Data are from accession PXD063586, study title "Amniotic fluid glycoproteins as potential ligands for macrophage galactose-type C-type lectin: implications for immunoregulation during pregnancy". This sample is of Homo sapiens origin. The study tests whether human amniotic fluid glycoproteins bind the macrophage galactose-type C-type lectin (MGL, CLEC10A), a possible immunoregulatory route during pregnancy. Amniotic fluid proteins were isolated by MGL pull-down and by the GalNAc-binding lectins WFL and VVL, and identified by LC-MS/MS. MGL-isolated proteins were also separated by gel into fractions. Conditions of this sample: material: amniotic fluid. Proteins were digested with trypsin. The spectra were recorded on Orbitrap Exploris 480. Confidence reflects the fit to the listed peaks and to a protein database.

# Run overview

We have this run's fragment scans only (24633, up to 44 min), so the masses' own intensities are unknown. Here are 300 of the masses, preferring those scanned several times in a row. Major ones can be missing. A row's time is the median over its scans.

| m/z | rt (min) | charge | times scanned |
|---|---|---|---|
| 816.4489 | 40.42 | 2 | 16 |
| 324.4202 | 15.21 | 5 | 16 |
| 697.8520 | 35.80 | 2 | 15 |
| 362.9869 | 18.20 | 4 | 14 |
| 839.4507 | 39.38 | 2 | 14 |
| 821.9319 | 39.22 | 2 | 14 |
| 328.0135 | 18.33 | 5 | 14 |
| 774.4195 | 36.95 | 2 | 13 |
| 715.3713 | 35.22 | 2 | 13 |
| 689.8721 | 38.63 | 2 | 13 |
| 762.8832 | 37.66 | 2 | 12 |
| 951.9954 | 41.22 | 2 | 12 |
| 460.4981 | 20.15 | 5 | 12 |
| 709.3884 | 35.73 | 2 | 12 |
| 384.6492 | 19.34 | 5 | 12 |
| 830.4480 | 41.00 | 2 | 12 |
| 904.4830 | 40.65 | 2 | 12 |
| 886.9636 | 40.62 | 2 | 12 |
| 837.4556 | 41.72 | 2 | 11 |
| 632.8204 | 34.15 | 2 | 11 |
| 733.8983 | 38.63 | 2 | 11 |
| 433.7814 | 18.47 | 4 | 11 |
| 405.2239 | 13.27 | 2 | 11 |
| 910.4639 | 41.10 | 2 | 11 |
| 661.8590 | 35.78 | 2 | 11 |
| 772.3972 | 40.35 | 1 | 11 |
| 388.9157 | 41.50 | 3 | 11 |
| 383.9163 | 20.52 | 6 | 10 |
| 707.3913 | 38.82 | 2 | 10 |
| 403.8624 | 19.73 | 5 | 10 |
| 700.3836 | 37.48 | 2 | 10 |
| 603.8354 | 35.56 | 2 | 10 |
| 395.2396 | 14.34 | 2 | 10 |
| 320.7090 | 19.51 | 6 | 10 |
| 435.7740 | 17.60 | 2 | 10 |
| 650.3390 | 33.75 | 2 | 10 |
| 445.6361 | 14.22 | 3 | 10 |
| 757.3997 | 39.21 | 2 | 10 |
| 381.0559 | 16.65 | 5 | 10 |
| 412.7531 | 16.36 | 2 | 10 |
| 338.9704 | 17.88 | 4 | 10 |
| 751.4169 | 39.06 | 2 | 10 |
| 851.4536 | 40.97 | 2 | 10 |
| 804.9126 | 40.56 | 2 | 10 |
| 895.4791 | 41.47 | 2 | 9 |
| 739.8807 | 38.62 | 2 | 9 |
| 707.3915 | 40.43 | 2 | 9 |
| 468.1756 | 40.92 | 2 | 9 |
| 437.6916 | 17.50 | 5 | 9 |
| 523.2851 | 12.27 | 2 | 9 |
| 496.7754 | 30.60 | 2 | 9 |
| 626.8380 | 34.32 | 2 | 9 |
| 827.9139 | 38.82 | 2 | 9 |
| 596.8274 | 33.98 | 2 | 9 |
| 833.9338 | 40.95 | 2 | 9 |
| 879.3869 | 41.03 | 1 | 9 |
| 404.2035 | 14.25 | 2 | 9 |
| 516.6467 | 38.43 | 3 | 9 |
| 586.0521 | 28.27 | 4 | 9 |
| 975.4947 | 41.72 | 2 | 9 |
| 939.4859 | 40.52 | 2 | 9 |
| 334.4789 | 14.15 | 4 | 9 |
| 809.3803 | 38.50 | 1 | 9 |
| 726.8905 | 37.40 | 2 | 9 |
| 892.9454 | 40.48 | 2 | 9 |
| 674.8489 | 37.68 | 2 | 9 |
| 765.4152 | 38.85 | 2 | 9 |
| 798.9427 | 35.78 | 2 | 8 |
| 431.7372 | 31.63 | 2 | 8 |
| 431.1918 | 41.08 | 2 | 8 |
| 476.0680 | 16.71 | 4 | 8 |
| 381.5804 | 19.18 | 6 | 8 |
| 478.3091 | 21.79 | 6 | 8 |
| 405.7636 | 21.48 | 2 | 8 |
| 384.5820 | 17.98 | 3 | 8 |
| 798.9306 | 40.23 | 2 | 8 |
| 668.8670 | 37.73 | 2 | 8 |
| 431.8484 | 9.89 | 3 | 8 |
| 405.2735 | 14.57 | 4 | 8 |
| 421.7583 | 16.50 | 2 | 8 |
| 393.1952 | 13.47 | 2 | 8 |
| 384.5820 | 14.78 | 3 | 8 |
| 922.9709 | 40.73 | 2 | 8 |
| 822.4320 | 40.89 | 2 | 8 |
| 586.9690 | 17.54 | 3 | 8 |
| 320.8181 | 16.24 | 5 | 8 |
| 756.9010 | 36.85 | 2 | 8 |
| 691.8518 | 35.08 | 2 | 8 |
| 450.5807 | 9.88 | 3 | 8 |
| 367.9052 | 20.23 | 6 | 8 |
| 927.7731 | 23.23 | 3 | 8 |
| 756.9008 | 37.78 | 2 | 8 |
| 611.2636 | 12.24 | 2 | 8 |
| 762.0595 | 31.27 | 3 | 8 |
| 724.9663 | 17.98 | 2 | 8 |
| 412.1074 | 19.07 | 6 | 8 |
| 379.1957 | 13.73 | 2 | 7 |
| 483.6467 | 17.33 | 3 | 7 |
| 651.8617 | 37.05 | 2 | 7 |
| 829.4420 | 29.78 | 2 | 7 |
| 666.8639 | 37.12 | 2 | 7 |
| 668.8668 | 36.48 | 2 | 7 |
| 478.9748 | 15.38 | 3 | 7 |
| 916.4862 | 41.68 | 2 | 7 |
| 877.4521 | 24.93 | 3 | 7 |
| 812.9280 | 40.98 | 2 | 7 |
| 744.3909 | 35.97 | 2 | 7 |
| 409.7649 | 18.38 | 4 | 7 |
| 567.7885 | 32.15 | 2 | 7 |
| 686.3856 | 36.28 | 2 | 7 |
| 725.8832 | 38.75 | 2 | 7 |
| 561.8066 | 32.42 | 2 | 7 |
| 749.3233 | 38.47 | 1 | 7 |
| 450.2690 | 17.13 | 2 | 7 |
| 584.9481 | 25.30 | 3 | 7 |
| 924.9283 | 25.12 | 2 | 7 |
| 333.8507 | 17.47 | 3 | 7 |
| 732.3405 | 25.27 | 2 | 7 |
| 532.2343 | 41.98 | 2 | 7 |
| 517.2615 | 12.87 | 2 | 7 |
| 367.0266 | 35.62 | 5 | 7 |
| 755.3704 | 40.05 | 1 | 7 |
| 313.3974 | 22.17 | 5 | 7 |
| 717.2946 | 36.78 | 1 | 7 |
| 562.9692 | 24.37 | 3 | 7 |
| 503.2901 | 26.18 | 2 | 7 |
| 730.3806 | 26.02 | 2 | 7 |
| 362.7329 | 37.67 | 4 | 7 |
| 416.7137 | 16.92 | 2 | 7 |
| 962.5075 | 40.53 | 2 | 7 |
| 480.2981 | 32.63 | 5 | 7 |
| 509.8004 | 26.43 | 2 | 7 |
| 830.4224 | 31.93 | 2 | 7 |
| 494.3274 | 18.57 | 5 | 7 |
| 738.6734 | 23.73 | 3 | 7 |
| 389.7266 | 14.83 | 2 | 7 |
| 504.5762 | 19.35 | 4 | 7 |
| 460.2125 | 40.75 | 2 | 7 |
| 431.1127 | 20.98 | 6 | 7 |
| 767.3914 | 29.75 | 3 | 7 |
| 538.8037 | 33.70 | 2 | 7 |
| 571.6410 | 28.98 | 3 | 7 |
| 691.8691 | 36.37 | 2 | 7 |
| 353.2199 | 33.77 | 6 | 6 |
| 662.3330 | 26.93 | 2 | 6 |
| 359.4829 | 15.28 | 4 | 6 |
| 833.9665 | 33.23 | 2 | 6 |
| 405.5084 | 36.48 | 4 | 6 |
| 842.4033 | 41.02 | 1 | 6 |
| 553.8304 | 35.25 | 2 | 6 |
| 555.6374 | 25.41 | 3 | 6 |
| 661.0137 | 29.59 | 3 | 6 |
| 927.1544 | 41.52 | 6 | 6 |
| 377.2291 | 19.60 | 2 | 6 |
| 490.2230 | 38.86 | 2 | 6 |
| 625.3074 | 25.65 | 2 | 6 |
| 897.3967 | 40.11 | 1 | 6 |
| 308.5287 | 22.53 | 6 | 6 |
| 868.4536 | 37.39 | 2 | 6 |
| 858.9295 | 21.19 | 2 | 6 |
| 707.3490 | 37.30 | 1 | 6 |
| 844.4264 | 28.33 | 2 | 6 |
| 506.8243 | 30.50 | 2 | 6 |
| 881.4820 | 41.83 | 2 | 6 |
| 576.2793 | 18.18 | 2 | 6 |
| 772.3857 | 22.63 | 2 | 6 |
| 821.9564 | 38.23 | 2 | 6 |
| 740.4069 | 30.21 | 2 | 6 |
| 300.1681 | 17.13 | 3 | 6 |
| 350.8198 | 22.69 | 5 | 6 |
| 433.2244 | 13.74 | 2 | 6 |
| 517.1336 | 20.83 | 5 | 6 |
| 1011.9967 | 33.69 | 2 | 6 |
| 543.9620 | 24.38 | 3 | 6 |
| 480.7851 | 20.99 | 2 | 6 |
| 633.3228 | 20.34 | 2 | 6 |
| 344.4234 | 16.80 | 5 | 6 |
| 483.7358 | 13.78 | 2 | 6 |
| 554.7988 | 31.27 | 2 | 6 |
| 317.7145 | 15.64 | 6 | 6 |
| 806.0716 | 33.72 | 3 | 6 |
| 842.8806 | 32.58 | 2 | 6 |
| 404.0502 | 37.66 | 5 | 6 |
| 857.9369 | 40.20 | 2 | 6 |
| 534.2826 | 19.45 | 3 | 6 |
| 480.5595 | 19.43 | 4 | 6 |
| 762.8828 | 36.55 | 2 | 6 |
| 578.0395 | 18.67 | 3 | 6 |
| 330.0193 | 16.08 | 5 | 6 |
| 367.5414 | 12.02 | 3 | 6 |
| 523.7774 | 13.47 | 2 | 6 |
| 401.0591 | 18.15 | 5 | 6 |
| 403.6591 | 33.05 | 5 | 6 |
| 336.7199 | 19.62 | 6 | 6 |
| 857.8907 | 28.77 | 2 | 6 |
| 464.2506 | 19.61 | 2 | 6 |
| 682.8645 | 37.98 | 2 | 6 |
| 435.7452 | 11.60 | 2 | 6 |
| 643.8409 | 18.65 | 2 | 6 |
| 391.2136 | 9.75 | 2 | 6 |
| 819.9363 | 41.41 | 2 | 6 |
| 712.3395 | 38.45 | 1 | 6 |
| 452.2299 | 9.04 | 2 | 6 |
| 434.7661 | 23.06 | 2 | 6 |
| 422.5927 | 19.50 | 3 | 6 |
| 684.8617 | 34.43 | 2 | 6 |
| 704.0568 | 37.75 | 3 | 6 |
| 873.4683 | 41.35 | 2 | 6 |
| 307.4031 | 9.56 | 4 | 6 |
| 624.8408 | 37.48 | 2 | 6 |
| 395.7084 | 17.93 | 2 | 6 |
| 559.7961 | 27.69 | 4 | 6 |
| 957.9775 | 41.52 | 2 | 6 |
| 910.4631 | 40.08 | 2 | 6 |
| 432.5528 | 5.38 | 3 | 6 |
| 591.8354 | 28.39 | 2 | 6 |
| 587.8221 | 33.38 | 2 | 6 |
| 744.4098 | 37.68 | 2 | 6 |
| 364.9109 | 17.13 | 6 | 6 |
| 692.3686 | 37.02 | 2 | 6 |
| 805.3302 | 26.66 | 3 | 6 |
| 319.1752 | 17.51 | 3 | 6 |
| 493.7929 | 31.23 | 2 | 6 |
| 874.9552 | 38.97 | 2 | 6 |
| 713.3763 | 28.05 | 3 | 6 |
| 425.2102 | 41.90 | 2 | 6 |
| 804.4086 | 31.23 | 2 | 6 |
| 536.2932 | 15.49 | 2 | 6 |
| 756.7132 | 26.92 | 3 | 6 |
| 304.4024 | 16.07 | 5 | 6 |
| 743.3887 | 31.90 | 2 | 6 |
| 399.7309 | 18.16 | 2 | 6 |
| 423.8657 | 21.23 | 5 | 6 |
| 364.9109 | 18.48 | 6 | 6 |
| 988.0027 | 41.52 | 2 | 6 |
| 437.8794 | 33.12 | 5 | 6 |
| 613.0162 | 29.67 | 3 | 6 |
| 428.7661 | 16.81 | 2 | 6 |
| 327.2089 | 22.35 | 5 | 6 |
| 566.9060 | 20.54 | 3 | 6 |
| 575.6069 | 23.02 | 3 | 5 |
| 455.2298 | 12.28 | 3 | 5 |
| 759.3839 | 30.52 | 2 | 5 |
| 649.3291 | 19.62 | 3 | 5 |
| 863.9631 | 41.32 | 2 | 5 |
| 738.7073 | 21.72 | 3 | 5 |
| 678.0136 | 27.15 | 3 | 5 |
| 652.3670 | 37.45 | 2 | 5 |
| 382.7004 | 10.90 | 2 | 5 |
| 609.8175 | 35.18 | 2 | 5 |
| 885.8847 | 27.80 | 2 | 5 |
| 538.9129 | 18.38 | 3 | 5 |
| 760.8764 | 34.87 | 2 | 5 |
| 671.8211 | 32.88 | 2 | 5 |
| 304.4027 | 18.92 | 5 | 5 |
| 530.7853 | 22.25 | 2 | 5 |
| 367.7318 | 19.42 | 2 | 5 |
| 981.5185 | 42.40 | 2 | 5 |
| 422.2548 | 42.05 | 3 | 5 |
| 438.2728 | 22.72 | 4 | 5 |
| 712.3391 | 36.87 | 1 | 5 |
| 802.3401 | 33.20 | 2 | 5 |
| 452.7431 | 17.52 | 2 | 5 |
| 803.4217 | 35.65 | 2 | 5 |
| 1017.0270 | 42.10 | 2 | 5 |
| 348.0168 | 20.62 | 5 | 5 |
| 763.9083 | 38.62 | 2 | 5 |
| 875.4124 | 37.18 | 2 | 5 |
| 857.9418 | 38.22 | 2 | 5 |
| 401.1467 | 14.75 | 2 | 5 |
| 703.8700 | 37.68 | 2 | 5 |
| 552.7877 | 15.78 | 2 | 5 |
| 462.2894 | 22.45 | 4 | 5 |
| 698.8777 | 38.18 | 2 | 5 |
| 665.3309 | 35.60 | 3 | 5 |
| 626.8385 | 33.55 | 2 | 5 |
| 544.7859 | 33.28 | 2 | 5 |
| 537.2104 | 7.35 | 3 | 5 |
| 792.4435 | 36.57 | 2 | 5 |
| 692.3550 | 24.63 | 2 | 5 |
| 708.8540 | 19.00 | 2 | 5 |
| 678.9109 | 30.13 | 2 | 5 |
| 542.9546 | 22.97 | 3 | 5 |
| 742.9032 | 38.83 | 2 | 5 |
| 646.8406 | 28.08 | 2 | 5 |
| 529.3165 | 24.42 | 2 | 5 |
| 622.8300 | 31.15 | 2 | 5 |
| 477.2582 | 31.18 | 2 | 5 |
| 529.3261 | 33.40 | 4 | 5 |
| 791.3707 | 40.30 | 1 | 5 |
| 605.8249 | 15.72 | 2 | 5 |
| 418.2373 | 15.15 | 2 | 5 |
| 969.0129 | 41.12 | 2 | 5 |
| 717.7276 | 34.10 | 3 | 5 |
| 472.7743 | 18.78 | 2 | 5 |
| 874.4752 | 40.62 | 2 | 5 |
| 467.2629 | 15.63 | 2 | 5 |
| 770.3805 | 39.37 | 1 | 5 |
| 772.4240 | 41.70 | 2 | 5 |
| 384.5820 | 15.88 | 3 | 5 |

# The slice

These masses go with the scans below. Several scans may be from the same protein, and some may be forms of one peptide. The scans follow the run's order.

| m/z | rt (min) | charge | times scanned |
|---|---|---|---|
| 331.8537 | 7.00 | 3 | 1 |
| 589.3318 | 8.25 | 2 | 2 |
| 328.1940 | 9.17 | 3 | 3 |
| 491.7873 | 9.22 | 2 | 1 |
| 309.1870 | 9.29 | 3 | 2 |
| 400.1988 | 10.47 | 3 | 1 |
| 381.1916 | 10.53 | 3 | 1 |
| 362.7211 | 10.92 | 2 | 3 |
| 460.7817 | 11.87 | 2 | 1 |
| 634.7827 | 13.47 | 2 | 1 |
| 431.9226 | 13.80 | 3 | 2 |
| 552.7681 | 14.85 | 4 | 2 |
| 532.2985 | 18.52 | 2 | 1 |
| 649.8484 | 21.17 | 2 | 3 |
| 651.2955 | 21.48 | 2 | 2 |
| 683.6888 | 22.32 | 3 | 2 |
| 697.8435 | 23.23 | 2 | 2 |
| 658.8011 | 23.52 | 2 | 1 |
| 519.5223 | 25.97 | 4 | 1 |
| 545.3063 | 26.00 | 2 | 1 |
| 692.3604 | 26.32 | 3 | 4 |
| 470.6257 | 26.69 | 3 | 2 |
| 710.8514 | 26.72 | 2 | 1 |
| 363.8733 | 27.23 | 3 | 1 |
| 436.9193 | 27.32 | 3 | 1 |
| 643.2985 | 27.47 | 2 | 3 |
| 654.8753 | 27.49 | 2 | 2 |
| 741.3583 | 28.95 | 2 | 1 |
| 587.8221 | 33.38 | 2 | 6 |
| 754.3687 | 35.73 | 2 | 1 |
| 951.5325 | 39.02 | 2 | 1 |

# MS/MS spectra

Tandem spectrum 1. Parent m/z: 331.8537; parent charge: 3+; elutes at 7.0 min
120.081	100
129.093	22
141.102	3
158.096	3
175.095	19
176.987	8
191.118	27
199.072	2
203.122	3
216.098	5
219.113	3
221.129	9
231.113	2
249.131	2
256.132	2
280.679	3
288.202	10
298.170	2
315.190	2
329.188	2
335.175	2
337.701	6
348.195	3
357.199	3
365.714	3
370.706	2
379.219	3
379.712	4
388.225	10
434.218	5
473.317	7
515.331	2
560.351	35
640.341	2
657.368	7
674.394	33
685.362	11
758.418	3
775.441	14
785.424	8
Ranking:
#1 AFTNSK[+57.0215]IR [90%]
Source protein: Alpha-2-macroglobulin (A2M, P01023)
Matched peaks:
288.202  y2
473.317  y3
560.351  y4
280.679  y4 2+
674.394  y5
337.701  y5 2+
775.441  y6
388.225  y6 2+
219.113  b2
657.368  y5-NH3
329.188  y5-NH3 2+
758.418  y6-NH3
379.219  y6-H2O 2+
379.712  y6-NH3 2+
191.118  a2
216.098  int(TN)
120.081  imm F

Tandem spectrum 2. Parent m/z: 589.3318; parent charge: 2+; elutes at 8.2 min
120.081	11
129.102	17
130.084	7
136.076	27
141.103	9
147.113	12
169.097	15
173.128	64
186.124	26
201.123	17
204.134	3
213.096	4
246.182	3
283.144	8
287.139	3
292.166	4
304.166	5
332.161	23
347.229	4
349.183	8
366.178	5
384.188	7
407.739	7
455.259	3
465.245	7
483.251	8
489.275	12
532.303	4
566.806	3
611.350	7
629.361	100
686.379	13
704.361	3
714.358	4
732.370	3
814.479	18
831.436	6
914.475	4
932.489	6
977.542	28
Ranking:
#1 SIYK[+57.0215]PGQTVK [75%]
Source protein: Alpha-2-macroglobulin (A2M, P01023), if the peptide is right
Matched peaks:
147.113  y1
246.182  y2
347.229  y3
629.361  y6
814.479  y7
407.739  y7 2+
977.542  y8
489.275  y8 2+
201.123  b2
831.436  b7
932.489  b8
129.102  y1-H2O
130.084  y1-NH3
611.350  y6-H2O
914.475  b8-H2O
173.128  a2
384.188  int(PGQT)
136.076  imm Y

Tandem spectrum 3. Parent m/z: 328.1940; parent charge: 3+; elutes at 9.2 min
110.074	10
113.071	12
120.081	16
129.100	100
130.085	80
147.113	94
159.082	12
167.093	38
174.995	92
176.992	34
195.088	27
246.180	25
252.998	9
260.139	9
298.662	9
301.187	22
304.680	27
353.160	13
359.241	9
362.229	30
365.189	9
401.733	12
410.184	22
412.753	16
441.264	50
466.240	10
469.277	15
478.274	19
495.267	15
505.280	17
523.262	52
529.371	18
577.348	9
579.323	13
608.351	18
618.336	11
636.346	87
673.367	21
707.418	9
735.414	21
Ranking:
#1 TGTH[+57.0215]GLLVK [75%]
Source protein: Alpha-2-macroglobulin (A2M, P01023), if the peptide is right
Matched peaks:
147.113  y1
246.180  y2
529.371  y5
362.229  y6 2+
412.753  y7 2+
441.264  y8 2+
130.085  y1-NH3
466.240  int(TH[+57.0215]GL)
478.274  int(H[+57.0215]GLL)

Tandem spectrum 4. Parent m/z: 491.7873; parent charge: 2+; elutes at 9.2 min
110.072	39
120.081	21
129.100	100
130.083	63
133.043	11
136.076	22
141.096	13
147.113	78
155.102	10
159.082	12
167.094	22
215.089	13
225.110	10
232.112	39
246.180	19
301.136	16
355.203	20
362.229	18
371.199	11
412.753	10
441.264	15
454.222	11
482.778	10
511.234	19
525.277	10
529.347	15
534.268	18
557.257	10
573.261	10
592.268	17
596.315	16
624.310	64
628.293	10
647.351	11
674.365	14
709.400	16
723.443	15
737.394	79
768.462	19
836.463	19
Ranking:
#1 TGTH[+57.0215]GLLVK [75%]
Source protein: Alpha-2-macroglobulin (A2M, P01023), if the peptide is right
Matched peaks:
147.113  y1
246.180  y2
362.229  y6 2+
412.753  y7 2+
441.264  y8 2+
624.310  b6
737.394  b7
836.463  b8
596.315  a6
709.400  a7
482.778  parent-H2O 2+
110.072  imm H

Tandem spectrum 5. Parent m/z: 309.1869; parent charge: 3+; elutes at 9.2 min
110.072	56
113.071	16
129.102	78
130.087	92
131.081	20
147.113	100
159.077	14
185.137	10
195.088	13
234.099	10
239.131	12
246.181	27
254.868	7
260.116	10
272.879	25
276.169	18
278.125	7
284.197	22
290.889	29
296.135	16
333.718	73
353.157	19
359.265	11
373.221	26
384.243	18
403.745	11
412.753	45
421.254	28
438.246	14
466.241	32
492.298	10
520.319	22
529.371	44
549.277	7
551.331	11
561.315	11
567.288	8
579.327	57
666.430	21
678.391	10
Ranking:
#1 TGTHGLLVK [99%]
Source protein: Alpha-2-macroglobulin (A2M, P01023)
Matched peaks:
147.113  y1
246.181  y2
359.265  y3
529.371  y5
666.430  y6
333.718  y6 2+
384.243  y7 2+
412.753  y8 2+
159.077  b2
567.288  b6
129.102  y1-H2O
130.087  y1-NH3
403.745  y8-H2O 2+
549.277  b6-H2O
131.081  a2
195.088  int(HG)
278.125  int(GTH-H2O)
284.197  int(GLL)
296.135  int(GTH)
353.157  int(GTHG)
421.254  int(HGLL)
110.072  imm H

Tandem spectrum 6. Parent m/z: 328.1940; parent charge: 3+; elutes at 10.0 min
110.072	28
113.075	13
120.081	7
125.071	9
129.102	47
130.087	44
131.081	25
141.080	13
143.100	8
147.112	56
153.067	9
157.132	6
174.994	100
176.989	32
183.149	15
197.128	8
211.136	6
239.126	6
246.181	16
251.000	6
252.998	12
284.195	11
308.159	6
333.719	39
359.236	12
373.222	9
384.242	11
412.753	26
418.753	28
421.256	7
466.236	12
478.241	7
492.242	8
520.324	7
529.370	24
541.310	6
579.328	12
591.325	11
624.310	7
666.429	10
Relative to scan 5, the neutral mass is about 57.02 Da heavier. Recurring here: scan 5's y1, y2, y5, y6, y6 2+, y7 2+ and y8 2+. Shifted by that mass: scan 5's b6 to 624.310.
Ranking:
#1 [+57.0215]-TGTHGLLVK [85%]
Source protein: Alpha-2-macroglobulin (A2M, P01023)
Matched peaks:
147.112  y1
246.181  y2
529.370  y5
666.429  y6
333.719  y6 2+
384.242  y7 2+
412.753  y8 2+
624.310  b6
129.102  y1-H2O
130.087  y1-NH3
131.081  a1
284.195  int(GLL)
421.256  int(HGLL)
110.072  imm H

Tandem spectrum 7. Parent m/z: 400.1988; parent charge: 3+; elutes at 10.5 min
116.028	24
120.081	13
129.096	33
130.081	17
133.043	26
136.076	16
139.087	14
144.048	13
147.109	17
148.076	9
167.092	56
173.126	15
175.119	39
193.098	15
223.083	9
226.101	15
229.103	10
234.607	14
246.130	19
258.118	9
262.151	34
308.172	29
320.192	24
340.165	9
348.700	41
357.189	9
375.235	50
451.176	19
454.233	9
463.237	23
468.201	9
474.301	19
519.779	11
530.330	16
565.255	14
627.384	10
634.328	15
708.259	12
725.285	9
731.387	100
Ranking:
#1 C[+57.0215]LH[+57.0215]PC[+57.0215]VISR [90%]
Source protein: Complement factor H (CFH, P08603) (or a close relative)
Matched peaks:
175.119  y1
262.151  y2
375.235  y3
474.301  y4
634.328  y5
731.387  y6
463.237  y7 2+
519.779  y8 2+
468.201  b3
234.607  b3 2+
565.255  b4
725.285  b5
357.189  y6-H2O 2+
454.233  y7-H2O 2+
133.043  a1
246.130  a2
308.172  int(LH[+57.0215])

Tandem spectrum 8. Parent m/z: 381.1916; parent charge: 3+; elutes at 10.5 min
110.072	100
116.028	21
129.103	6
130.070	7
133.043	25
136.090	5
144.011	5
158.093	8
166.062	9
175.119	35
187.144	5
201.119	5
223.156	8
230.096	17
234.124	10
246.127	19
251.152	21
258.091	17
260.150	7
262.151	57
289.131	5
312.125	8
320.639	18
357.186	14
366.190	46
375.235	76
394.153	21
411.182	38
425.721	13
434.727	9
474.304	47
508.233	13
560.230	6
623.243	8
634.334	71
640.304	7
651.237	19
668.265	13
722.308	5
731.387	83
Relative to scan 7, the neutral mass is about 57.02 Da lighter. Shared peaks include scan 7's y1, y2, y3, y4, y5 and y6. Moved by the same mass, divided by the ion's charge: scan 7's b3 to 411.182, b4 to 508.233, b5 to 668.265, y7 2+ to 434.727.
Ranking:
#1 C[+57.0215]LHPC[+57.0215]VISR [99%]
Source protein: Complement factor H (CFH, P08603) (or a close relative)
Matched peaks:
175.119  y1
262.151  y2
375.235  y3
474.304  y4
634.334  y5
731.387  y6
434.727  y7 2+
411.182  b3
508.233  b4
668.265  b5
158.093  y1-NH3
425.721  y7-H2O 2+
133.043  a1
246.127  a2
223.156  int(LH-CO)
230.096  int(PC[+57.0215]-CO)
251.152  int(LH)
258.091  int(PC[+57.0215])
110.072  imm H

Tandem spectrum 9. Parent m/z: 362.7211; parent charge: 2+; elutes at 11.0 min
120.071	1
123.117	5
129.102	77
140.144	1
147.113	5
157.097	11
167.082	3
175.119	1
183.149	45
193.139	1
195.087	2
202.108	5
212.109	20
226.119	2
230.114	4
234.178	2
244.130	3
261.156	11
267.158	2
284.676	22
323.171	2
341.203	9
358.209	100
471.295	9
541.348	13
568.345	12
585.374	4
Ranking:
#1 GVPIPNK [99%]
Source protein: Alpha-2-macroglobulin (A2M, P01023) (or a close relative)
Matched peaks:
147.113  y1
261.156  y2
358.209  y3
471.295  y4
568.345  y5
284.676  y5 2+
157.097  b2
244.130  y2-NH3
129.102  a2

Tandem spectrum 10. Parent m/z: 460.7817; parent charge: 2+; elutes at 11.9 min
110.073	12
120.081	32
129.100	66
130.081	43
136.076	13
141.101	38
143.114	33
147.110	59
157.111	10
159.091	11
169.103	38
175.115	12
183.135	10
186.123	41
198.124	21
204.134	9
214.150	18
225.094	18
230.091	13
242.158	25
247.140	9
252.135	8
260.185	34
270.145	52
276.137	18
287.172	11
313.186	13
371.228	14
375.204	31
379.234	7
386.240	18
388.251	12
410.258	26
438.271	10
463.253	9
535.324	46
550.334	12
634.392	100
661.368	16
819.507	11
Ranking:
#1 TK[+57.0215]VFQLK [90%]
Source protein: Alpha-2-macroglobulin (A2M, P01023)
Matched peaks:
388.251  y3
535.324  y4
634.392  y5
819.507  y6
410.258  y6 2+
287.172  b2
386.240  b3
661.368  b5
371.228  y3-NH3
270.145  b2-NH3
375.204  int(VFQ)
120.081  imm F

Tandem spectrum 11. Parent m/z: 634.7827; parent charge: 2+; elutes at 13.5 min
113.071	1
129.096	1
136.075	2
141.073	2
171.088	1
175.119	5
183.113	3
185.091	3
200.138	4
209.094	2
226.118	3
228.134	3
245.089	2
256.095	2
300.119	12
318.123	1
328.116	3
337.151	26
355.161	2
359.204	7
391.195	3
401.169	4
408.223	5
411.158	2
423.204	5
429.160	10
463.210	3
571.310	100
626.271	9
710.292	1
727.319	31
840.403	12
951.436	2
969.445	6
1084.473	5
Ranking:
#1 [+26.0157]-TGDEITYQC[+57.0215]R [85%]
Source protein: Complement factor H (CFH, P08603)
Matched peaks:
175.119  y1
463.210  y3
626.271  y4
727.319  y5
840.403  y6
969.445  y7
1084.473  y8
185.091  b2
300.119  b3
429.160  b4
318.123  y2-NH3
710.292  y5-NH3
355.161  y5-H2O 2+
951.436  y7-H2O
401.169  a4
136.075  imm Y

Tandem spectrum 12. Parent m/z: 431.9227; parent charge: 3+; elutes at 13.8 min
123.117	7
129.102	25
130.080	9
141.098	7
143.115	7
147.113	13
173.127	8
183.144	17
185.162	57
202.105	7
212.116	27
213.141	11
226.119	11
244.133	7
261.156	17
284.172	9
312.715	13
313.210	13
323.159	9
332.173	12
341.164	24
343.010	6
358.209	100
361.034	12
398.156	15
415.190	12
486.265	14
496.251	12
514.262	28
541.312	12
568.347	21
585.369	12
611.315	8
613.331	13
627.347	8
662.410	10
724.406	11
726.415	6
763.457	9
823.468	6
Ranking:
#1 LVDGK[+57.0215]GVPIPNK [35%]
#2 [+57.0215]-LVDGKGVPIPNK [30%]
#3 LVD[+57.0215]GKGVPIPNK [5%]
Source protein: Alpha-2-macroglobulin (A2M, P01023) (or a close relative), if the peptide is right
Matched peaks (first sequence):
147.113  y1
261.156  y2
358.209  y3
568.347  y5
627.347  b6
726.415  b7
823.468  b8
129.102  y1-H2O

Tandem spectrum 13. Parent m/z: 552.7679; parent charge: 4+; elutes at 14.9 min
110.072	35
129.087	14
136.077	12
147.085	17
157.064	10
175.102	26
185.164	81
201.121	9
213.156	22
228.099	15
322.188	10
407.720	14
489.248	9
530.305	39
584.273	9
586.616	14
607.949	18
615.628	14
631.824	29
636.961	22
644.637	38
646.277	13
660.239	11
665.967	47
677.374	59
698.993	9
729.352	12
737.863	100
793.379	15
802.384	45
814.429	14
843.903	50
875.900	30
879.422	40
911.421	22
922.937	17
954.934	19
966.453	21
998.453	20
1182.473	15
Ranking:
#1 IVSSAM[+15.9949]EPDREYHFGQAVR [99%]
Source protein: Complement factor H (CFH, P08603)
Matched peaks:
530.305  y5
677.374  y6
814.429  y7
407.720  y7 2+
489.248  y8 2+
631.824  y10 2+
737.863  y12 2+
802.384  y13 2+
875.900  y14 2+
584.273  y14 3+
911.421  y15 2+
607.949  y15 3+
954.934  y16 2+
636.961  y16 3+
998.453  y17 2+
665.967  y17 3+
698.993  y18 3+
729.352  y12-NH3 2+
793.379  y13-H2O 2+
843.903  y14-CH4SO 2+
879.422  y15-CH4SO 2+
922.937  y16-CH4SO 2+
966.453  y17-CH4SO 2+
185.164  a2
110.072  imm H
136.077  imm Y

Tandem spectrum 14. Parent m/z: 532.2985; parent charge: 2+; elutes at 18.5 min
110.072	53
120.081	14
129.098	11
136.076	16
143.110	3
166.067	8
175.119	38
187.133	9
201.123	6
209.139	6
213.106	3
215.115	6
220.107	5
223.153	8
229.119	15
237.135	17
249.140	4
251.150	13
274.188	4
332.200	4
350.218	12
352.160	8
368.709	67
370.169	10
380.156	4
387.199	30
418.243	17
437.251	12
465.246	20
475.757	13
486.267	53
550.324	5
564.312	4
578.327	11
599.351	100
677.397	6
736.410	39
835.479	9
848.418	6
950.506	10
Ranking:
#1 IDVHLVPDR [99%]
Source protein: Complement factor H (CFH, P08603)
Matched peaks:
175.119  y1
387.199  y3
486.267  y4
599.351  y5
736.410  y6
368.709  y6 2+
835.479  y7
418.243  y7 2+
950.506  y8
475.757  y8 2+
229.119  b2
465.246  b4
578.327  b5
677.397  b6
370.169  y3-NH3
201.123  a2
437.251  a4
209.139  int(VH-CO)
223.153  int(HL-CO)
237.135  int(VH)
251.150  int(HL)
350.218  int(VHL)
352.160  int(DVH)
110.072  imm H

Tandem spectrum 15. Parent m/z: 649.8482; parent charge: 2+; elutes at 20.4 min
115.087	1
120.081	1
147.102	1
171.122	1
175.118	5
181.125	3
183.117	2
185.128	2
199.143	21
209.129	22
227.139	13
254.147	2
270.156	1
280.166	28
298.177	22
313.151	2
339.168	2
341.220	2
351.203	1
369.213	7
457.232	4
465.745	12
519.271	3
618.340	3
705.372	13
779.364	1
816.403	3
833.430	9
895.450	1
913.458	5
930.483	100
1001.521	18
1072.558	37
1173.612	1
Ranking:
#1 [+26.0157]-VTAAPQSVC[+57.0215]ALR [80%]
Source protein: Alpha-2-macroglobulin (A2M, P01023), if the peptide is right
Matched peaks:
175.118  y1
519.271  y4
618.340  y5
705.372  y6
833.430  y7
930.483  y8
465.745  y8 2+
1001.521  y9
1072.558  y10
1173.612  y11
227.139  b2
298.177  b3
369.213  b4
816.403  y7-NH3
913.458  y8-NH3
457.232  y8-NH3 2+
209.129  b2-H2O
280.166  b3-H2O
351.203  b4-H2O
199.143  a2
341.220  a4
185.128  int(AL)
313.151  int(PQS)

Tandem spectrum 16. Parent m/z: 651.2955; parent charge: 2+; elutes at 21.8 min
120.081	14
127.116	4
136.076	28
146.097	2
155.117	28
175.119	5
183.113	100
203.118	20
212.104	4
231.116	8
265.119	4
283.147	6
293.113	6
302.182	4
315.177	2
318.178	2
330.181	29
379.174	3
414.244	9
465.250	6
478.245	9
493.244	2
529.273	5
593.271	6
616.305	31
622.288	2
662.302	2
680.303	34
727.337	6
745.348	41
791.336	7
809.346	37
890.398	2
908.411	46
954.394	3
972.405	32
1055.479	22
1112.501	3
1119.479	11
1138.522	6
Ranking:
#1 [+26.0157]-VGFYESDVM[+15.9949]GR [85%]
Source protein: Alpha-2-macroglobulin (A2M, P01023)
Matched peaks:
175.119  y1
379.174  y3
478.245  y4
593.271  y5
680.303  y6
809.346  y7
972.405  y8
1119.479  y9
183.113  b2
330.181  b3
493.244  b4
622.288  b5
315.177  y3-CH4SO
414.244  y4-CH4SO
529.273  y5-CH4SO
616.305  y6-CH4SO
745.348  y7-CH4SO
791.336  y7-H2O
908.411  y8-CH4SO
954.394  y8-H2O
1055.479  y9-CH4SO
1112.501  y10-CH4SO
155.117  a2
465.250  a4
265.119  int(YE-CO)
293.113  int(YE)
120.081  imm F
136.076  imm Y

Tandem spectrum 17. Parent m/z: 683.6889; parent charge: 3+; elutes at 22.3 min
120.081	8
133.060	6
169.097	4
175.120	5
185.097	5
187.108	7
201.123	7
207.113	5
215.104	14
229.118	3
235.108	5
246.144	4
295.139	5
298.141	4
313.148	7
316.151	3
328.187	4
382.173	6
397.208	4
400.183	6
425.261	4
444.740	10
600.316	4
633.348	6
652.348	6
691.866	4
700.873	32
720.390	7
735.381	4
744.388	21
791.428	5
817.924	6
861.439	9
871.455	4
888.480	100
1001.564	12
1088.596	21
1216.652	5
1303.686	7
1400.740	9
Ranking:
#1 VDLSFSPSQSLPASHAHLR [99%]
Source protein: Alpha-2-macroglobulin (A2M, P01023)
Matched peaks:
175.120  y1
425.261  y3
720.390  y6
791.428  y7
888.480  y8
444.740  y8 2+
1001.564  y9
1088.596  y10
1216.652  y11
1303.686  y12
652.348  y12 2+
1400.740  y13
700.873  y13 2+
744.388  y14 2+
817.924  y15 2+
861.439  y16 2+
215.104  b2
328.187  b3
871.455  y8-NH3
600.316  y11-NH3 2+
691.866  y13-H2O 2+
735.381  y14-H2O 2+
397.208  b4-H2O
187.108  a2
169.097  int(PA)
201.123  int(LS)
207.113  int(SF-CO)
229.118  int(DL)
235.108  int(SF)
295.139  int(PSQ-H2O)
298.141  int(DLS-H2O)
313.148  int(PSQ)
316.151  int(DLS)
400.183  int(SPSQ)
120.081  imm F

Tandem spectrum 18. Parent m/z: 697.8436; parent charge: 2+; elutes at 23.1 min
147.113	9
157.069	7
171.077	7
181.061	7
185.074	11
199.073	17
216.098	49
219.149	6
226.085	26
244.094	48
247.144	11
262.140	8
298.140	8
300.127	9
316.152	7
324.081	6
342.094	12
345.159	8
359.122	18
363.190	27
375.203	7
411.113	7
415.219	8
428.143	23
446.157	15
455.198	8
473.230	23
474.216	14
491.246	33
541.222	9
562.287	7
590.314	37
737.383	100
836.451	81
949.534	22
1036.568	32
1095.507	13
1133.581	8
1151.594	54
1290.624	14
Ranking:
#1 NEDSLVFVQTDK [99%]
Source protein: Alpha-2-macroglobulin (A2M, P01023)
Matched peaks:
147.113  y1
262.140  y2
363.190  y3
491.246  y4
590.314  y5
737.383  y6
836.451  y7
949.534  y8
1036.568  y9
1151.594  y10
244.094  b2
359.122  b3
446.157  b4
474.216  y4-NH3
1133.581  y10-H2O
226.085  b2-H2O
342.094  b3-NH3
428.143  b4-H2O
541.222  b5-H2O
216.098  a2
219.149  int(VF-CO)
247.144  int(VF)
298.140  int(DSL-H2O)
316.152  int(DSL)
375.203  int(FVQ)
415.219  int(DSLV)

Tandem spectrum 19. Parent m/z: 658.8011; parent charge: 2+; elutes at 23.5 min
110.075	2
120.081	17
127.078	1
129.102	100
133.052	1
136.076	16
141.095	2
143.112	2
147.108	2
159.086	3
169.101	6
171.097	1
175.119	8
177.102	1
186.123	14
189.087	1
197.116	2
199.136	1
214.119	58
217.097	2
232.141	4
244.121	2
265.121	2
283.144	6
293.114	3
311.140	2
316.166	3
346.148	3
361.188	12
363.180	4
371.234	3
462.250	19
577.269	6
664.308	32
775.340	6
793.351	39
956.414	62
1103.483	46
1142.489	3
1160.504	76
Ranking:
#1 [+57.0215]-VGFYESDVMGR [85%]
Source protein: Alpha-2-macroglobulin (A2M, P01023)
Matched peaks:
175.119  y1
232.141  y2
363.180  y3
462.250  y4
664.308  y6
793.351  y7
956.414  y8
1103.483  y9
1160.504  y10
214.119  b2
361.188  b3
1142.489  b10
775.340  y7-H2O
129.102  a1
186.123  a2
283.144  int(FY-CO)
293.114  int(YE)
311.140  int(FY)
120.081  imm F
136.076  imm Y

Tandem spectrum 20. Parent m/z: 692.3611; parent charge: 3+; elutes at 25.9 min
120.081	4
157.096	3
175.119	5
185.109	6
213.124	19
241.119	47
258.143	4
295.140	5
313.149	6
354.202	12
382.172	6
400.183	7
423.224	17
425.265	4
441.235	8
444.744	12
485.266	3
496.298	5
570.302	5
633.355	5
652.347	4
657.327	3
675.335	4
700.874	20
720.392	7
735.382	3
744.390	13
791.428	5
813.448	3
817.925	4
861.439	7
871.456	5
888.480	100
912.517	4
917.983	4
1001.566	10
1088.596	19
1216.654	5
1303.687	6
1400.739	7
Against scan 17, this peptide measures about 26.02 Da heavier. The peaks in common include scan 17's y11, y12, y12 2+, y13, y13 2+, y14 2+, y15 2+ and y16 2+. Moved by the same mass: scan 17's b2 to 241.119, b3 to 354.202.
Ranking:
#1 [+26.0157]-VDLSFSPSQSLPASHAHLR [85%]
Source protein: Alpha-2-macroglobulin (A2M, P01023)
Matched peaks:
175.119  y1
425.265  y3
496.298  y4
633.355  y5
720.392  y6
791.428  y7
888.480  y8
444.744  y8 2+
1001.566  y9
1088.596  y10
1216.654  y11
1303.687  y12
652.347  y12 2+
1400.739  y13
700.874  y13 2+
744.390  y14 2+
817.925  y15 2+
861.439  y16 2+
917.983  y17 2+
241.119  b2
354.202  b3
441.235  b4
675.335  b6
871.456  y8-NH3
735.382  y14-H2O 2+
423.224  b4-H2O
657.327  b6-H2O
213.124  a2
295.140  int(PSQ-H2O)
313.149  int(PSQ)
400.183  int(SPSQ)
120.081  imm F

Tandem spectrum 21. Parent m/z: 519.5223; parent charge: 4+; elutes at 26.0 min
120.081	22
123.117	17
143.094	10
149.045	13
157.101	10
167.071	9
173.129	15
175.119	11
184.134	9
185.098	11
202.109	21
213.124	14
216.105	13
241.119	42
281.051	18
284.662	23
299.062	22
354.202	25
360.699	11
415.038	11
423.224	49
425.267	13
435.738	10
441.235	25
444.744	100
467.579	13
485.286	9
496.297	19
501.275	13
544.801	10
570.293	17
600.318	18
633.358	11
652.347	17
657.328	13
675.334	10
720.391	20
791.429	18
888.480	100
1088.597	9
The same neutral mass as scan 20, in a different charge state and at about the same time. Shared peaks include that scan's y4, y5, y6, y7, y8, y8 2+, y10 and y12 2+.
Ranking:
#1 [+26.0157]-VDLSFSPSQSLPASHAHLR [90%]
Source protein: Alpha-2-macroglobulin (A2M, P01023)
Matched peaks:
175.119  y1
425.267  y3
496.297  y4
633.358  y5
720.391  y6
360.699  y6 2+
791.429  y7
888.480  y8
444.744  y8 2+
1088.597  y10
544.801  y10 2+
652.347  y12 2+
241.119  b2
354.202  b3
441.235  b4
675.334  b6
435.738  y8-H2O 2+
600.318  y11-NH3 2+
423.224  b4-H2O
570.293  b5-H2O
657.328  b6-H2O
213.124  a2
120.081  imm F

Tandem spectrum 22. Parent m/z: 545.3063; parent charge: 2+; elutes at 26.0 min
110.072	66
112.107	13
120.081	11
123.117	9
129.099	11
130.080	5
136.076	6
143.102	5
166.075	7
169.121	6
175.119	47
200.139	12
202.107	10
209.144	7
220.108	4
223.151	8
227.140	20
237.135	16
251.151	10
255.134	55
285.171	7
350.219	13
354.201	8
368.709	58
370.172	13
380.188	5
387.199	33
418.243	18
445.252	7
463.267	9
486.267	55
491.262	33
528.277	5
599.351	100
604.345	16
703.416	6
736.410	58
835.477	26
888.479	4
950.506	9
Against scan 14, this peptide measures about 26.02 Da heavier. Shared peaks include scan 14's y3, y4, y5, y6, y6 2+, y7, y7 2+ and y8. Moved by the same mass: that scan's b2 to 255.134, b4 to 491.262, b5 to 604.345, b6 to 703.416.
Ranking:
#1 [+26.0157]-IDVHLVPDR [90%]
Source protein: Complement factor H (CFH, P08603)
Matched peaks:
175.119  y1
387.199  y3
486.267  y4
599.351  y5
736.410  y6
368.709  y6 2+
835.477  y7
418.243  y7 2+
950.506  y8
255.134  b2
354.201  b3
491.262  b4
604.345  b5
703.416  b6
370.172  y3-NH3
227.140  a2
463.267  a4
237.135  int(VH)
251.151  int(HL)
350.219  int(VHL)
110.072  imm H

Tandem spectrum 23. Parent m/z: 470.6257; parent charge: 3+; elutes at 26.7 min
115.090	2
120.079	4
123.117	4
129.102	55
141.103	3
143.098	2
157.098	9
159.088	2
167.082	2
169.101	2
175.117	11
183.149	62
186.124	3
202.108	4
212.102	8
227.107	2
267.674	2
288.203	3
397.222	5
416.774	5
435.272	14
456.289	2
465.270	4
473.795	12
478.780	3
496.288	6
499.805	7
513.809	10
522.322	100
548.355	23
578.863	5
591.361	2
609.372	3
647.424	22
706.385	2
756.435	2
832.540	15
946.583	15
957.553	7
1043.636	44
Compared with scan 9, the neutral mass is about 685.43 Da heavier. Recurring here: scan 9's b2. Shifted by that mass: scan 9's y1 to 832.540 (y6 here), y2 to 946.583 (y7 here), y3 to 1043.636 (y8 here).
Ranking:
#1 GVPIPNK[+57.0215]VIFIR [90%]
Source protein: Alpha-2-macroglobulin (A2M, P01023)
Matched peaks:
175.117  y1
288.203  y2
435.272  y3
548.355  y4
647.424  y5
832.540  y6
416.774  y6 2+
946.583  y7
473.795  y7 2+
1043.636  y8
522.322  y8 2+
578.863  y9 2+
157.098  b2
513.809  y8-NH3 2+
609.372  b11-H2O 2+
129.102  a2
212.102  int(PN)
397.222  int(PNK[+57.0215])
496.288  int(PNK[+57.0215]V)
756.435  int(PNK[+57.0215]VIF)
120.079  imm F

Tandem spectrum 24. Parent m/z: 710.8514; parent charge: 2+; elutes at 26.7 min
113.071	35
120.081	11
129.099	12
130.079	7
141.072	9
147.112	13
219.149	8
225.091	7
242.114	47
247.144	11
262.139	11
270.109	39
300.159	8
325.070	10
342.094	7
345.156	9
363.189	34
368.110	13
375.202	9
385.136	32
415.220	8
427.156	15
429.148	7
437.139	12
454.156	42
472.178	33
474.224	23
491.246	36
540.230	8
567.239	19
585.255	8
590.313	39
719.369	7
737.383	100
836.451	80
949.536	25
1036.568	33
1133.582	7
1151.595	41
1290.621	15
Against scan 18, the neutral mass is about 26.02 Da heavier. Recurring here: that scan's y3, y4, y5, y6, y7, y8, y9 and y10. Moved by the same mass: scan 18's b2 to 270.109, b3 to 385.136.
Ranking:
#1 [+26.0157]-NEDSLVFVQTDK [80%]
Source protein: Alpha-2-macroglobulin (A2M, P01023), if the peptide is right
Matched peaks:
147.112  y1
262.139  y2
363.189  y3
491.246  y4
590.313  y5
737.383  y6
836.451  y7
949.536  y8
1036.568  y9
1151.595  y10
270.109  b2
385.136  b3
585.255  b5
474.224  y4-NH3
719.369  y6-H2O
1133.582  y10-H2O
368.110  b3-NH3
454.156  b4-H2O
567.239  b5-H2O
113.071  a1
242.114  a2
219.149  int(VF-CO)
247.144  int(VF)
375.202  int(FVQ)
415.220  int(DSLV)
120.081  imm F

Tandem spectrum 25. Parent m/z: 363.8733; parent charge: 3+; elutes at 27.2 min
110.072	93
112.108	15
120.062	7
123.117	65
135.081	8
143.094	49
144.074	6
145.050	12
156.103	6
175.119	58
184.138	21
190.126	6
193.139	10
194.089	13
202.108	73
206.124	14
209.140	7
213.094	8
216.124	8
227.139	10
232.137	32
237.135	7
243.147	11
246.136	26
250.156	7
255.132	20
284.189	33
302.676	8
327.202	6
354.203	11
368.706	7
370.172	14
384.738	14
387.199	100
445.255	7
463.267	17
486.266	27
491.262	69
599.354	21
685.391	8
The same neutral mass as scan 22, in a different charge state. Shared peaks include scan 22's b2, b3, b4, y1, y3, y4, y5 and y6 2+.
Ranking:
#1 [+26.0157]-IDVHLVPDR [85%]
Source protein: Complement factor H (CFH, P08603)
Matched peaks:
175.119  y1
387.199  y3
486.266  y4
599.354  y5
368.706  y6 2+
255.132  b2
354.203  b3
491.262  b4
246.136  b4 2+
302.676  b5 2+
370.172  y3-NH3
227.139  a2
463.267  a4
209.140  int(VH-CO)
237.135  int(VH)
110.072  imm H

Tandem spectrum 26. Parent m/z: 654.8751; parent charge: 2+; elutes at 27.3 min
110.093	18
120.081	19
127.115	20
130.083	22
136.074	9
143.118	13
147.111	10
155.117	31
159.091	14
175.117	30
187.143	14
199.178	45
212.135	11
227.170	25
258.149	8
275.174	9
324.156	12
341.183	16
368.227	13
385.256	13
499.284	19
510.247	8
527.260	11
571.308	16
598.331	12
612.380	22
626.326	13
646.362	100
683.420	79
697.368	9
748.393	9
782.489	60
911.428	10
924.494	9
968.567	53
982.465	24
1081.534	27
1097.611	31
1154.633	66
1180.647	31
Ranking:
#1 [+26.0157]-KGEWVALNPLR [90%]
Source protein: Complement factor H (CFH, P08603)
Matched peaks:
175.117  y1
385.256  y3
612.380  y5
683.420  y6
782.489  y7
968.567  y8
1097.611  y9
1154.633  y10
155.117  b1
341.183  b3
527.260  b4
626.326  b5
697.368  b6
924.494  b8
368.227  y3-NH3
324.156  b3-NH3
598.331  a5
646.362  parent-NH3 2+
159.091  imm W

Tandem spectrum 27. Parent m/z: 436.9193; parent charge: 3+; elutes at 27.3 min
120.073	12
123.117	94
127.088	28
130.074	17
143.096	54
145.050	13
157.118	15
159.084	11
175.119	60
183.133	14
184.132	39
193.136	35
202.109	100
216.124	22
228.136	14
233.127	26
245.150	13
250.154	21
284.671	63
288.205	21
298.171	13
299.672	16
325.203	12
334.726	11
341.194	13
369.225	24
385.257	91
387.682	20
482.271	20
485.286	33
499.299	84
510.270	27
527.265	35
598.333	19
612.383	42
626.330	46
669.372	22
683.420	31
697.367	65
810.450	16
Same neutral mass as scan 26, in a different charge state and at about the same time. The peaks in common include scan 26's b4, b5, b6, y1, y3, y5 and y6.
Ranking:
#1 [+26.0157]-KGEWVALNPLR [50%]
Source protein: Complement factor H (CFH, P08603), if the peptide is right
Matched peaks:
175.119  y1
288.205  y2
385.257  y3
499.299  y4
250.154  y4 2+
612.383  y5
683.420  y6
527.265  b4
626.330  b5
697.367  b6
810.450  b7
482.271  y4-NH3
598.333  a5
669.372  a6
228.136  int(LN)

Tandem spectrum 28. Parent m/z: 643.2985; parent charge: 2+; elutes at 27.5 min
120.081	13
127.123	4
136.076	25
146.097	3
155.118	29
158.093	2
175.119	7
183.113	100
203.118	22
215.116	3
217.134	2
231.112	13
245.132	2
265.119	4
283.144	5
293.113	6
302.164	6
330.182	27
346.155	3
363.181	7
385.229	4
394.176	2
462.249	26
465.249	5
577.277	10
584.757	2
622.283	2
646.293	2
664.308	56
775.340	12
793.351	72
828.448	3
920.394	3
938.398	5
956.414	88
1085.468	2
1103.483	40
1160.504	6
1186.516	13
Against scan 16, this peptide measures about 15.99 Da lighter. Recurring here: that scan's b2, b3, b5 and y1. Shifted by that mass: that scan's y3 to 363.181, y4 to 462.249, y5 to 577.277, y6 to 664.308, y7 to 793.351.
Ranking:
#1 [+26.0157]-VGFYESDVMGR [85%]
Source protein: Alpha-2-macroglobulin (A2M, P01023)
Matched peaks:
175.119  y1
363.181  y3
462.249  y4
577.277  y5
664.308  y6
793.351  y7
956.414  y8
1103.483  y9
1160.504  y10
183.113  b2
330.182  b3
622.283  b5
158.093  y1-NH3
215.116  y2-NH3
346.155  y3-NH3
646.293  y6-H2O
775.340  y7-H2O
938.398  y8-H2O
1085.468  y9-H2O
155.118  a2
265.119  int(YE-CO)
293.113  int(YE)
120.081  imm F
136.076  imm Y

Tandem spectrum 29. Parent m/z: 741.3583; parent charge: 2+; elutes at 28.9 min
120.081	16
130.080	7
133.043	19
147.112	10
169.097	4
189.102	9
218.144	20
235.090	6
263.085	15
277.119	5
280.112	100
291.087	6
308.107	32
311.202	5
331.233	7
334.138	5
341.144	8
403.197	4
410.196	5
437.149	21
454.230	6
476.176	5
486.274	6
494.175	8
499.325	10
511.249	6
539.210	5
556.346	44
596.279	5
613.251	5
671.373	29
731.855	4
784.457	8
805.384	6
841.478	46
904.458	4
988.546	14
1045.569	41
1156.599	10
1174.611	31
Ranking:
#1 C[+57.0215]FEGFGIDGPAIAK [99%]
Source protein: Complement factor H (CFH, P08603)
Matched peaks:
147.112  y1
331.233  y3
499.325  y5
556.346  y6
671.373  y7
784.457  y8
841.478  y9
988.546  y10
1045.569  y11
1174.611  y12
308.107  b2
437.149  b3
494.175  b4
1156.599  y12-H2O
133.043  a1
280.112  a2
169.097  int(PA)
277.119  int(FE)
334.138  int(FEG)
341.144  int(DGPA)
120.081  imm F

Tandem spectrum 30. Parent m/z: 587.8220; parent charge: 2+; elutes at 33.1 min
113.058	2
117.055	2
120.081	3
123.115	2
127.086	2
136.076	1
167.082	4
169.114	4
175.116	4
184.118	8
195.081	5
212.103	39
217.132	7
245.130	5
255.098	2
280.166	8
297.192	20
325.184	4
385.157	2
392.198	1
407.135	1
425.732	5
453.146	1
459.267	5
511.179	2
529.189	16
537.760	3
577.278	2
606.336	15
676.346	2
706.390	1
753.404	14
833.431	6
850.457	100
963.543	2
Ranking:
#1 [+26.0157]-QGIPFFGQVR [90%]
Source protein: Alpha-2-macroglobulin (A2M, P01023)
Matched peaks:
175.116  y1
459.267  y4
606.336  y5
753.404  y6
850.457  y7
425.732  y7 2+
963.543  y8
212.103  b2
325.184  b3
833.431  y7-NH3
127.086  a1
297.192  a3
217.132  int(PF-CO)
245.130  int(PF)
392.198  int(PFF)
577.278  int(PFFGQ)
676.346  int(PFFGQV)
120.081  imm F

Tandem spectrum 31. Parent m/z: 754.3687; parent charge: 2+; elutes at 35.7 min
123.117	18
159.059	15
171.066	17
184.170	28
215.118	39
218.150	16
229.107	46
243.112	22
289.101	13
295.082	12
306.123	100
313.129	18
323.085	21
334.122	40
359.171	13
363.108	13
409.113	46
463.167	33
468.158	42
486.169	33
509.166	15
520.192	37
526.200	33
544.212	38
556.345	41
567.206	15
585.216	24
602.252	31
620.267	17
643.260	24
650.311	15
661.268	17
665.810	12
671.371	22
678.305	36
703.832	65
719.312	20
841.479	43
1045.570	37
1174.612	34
Against scan 29, the neutral mass is about 26.02 Da heavier. Shared peaks include scan 29's y6, y7, y9, y11 and y12. Shifted by that mass: that scan's b2 to 334.122, b3 to 463.167, b4 to 520.192.
Ranking:
#1 [+26.0157]-C[+57.0215]FEGFGIDGPAIAK [85%]
Source protein: Complement factor H (CFH, P08603)
Matched peaks:
218.150  y2
556.345  y6
671.371  y7
841.479  y9
1045.570  y11
1174.612  y12
334.122  b2
463.167  b3
520.192  b4
159.059  a1

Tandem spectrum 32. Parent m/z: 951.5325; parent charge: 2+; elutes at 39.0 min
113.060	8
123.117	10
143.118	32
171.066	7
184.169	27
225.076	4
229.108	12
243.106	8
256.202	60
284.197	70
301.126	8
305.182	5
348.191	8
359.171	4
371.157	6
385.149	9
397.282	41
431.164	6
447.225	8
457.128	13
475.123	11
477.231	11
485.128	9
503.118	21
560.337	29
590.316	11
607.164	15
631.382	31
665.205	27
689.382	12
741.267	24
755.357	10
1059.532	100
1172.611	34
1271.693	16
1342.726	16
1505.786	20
Ranking:
#1 [+57.0215]-LLIYAVLPTGDVIGDSAK [70%]
Source protein: Alpha-2-macroglobulin (A2M, P01023), if the peptide is right
Matched peaks:
305.182  y3
477.231  y5
590.316  y6
689.382  y7
1059.532  y11
1172.611  y12
1271.693  y13
1342.726  y14
1505.786  y15
284.197  b2
397.282  b3
631.382  b5
143.118  a1
256.202  a2
348.191  int(IYA)
371.157  int(PTGD)

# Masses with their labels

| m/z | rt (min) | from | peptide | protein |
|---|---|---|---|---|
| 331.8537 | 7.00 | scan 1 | AFTNSK[+57.0215]IR | A2M |
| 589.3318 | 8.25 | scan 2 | SIYK[+57.0215]PGQTVK (uncertain) | A2M, if the peptide is right |
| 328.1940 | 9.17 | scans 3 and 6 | [+57.0215]-TGTHGLLVK | A2M |
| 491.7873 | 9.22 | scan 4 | TGTH[+57.0215]GLLVK (uncertain) | A2M, if the peptide is right |
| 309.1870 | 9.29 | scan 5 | TGTHGLLVK | A2M |
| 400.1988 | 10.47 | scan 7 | C[+57.0215]LH[+57.0215]PC[+57.0215]VISR | CFH (or a close relative) |
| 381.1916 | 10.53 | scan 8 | C[+57.0215]LHPC[+57.0215]VISR | CFH (or a close relative) |
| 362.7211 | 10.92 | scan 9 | GVPIPNK | A2M (or a close relative) |
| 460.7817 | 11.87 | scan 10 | TK[+57.0215]VFQLK | A2M |
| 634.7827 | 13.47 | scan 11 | [+26.0157]-TGDEITYQC[+57.0215]R | CFH |
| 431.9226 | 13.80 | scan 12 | LVDGK[+57.0215]GVPIPNK (only a guess) | A2M (or a close relative), if the peptide is right |
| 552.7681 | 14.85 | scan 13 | IVSSAM[+15.9949]EPDREYHFGQAVR | CFH |
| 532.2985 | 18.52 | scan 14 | IDVHLVPDR | CFH |
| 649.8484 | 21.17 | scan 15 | [+26.0157]-VTAAPQSVC[+57.0215]ALR (uncertain) | A2M, if the peptide is right |
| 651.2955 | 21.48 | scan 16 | [+26.0157]-VGFYESDVM[+15.9949]GR | A2M |
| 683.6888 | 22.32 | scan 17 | VDLSFSPSQSLPASHAHLR | A2M |
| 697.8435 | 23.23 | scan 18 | NEDSLVFVQTDK | A2M |
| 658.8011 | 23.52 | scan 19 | [+57.0215]-VGFYESDVMGR | A2M |
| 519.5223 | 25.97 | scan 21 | [+26.0157]-VDLSFSPSQSLPASHAHLR | A2M |
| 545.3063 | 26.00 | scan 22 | [+26.0157]-IDVHLVPDR | CFH |
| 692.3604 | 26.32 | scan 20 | [+26.0157]-VDLSFSPSQSLPASHAHLR | A2M |
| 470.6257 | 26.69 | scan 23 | GVPIPNK[+57.0215]VIFIR | A2M |
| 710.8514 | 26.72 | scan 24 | [+26.0157]-NEDSLVFVQTDK (uncertain) | A2M, if the peptide is right |
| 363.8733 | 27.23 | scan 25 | [+26.0157]-IDVHLVPDR | CFH |
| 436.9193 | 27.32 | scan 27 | [+26.0157]-KGEWVALNPLR (uncertain) | CFH, if the peptide is right |
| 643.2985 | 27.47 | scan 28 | [+26.0157]-VGFYESDVMGR | A2M |
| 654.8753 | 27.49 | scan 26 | [+26.0157]-KGEWVALNPLR | CFH |
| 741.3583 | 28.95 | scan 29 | C[+57.0215]FEGFGIDGPAIAK | CFH |
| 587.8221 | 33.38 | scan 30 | [+26.0157]-QGIPFFGQVR | A2M |
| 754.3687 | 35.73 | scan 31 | [+26.0157]-C[+57.0215]FEGFGIDGPAIAK | CFH |
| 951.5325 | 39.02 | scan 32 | [+57.0215]-LLIYAVLPTGDVIGDSAK (uncertain) | A2M, if the peptide is right |

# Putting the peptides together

- Scans 1, 5, 6, 9, 10, 16, 17, 18, 19, 20, 21, 23, 28 and 30: 9 peptides of Alpha-2-macroglobulin (A2M, P01023). These scans cover residues 124-135, 306-312, 361-370, 376-387, 508-516, 568-586, 677-684 and 705-715 of its 1474 residues. 1 of the peptides could also come from a close relative. Scans 2, 3, 4, 12, 15, 24 and 32 may belong here too.
- Scans 7, 8, 11, 13, 14, 22, 25, 26, 29 and 31: 6 peptides of Complement factor H (CFH, P08603). These scans cover residues 68-78, 157-175, 286-295, 574-582, 959-972 and 1163-1171 of its 1231 residues. 1 of the peptides could also come from a close relative. Scan 27 may belong here too.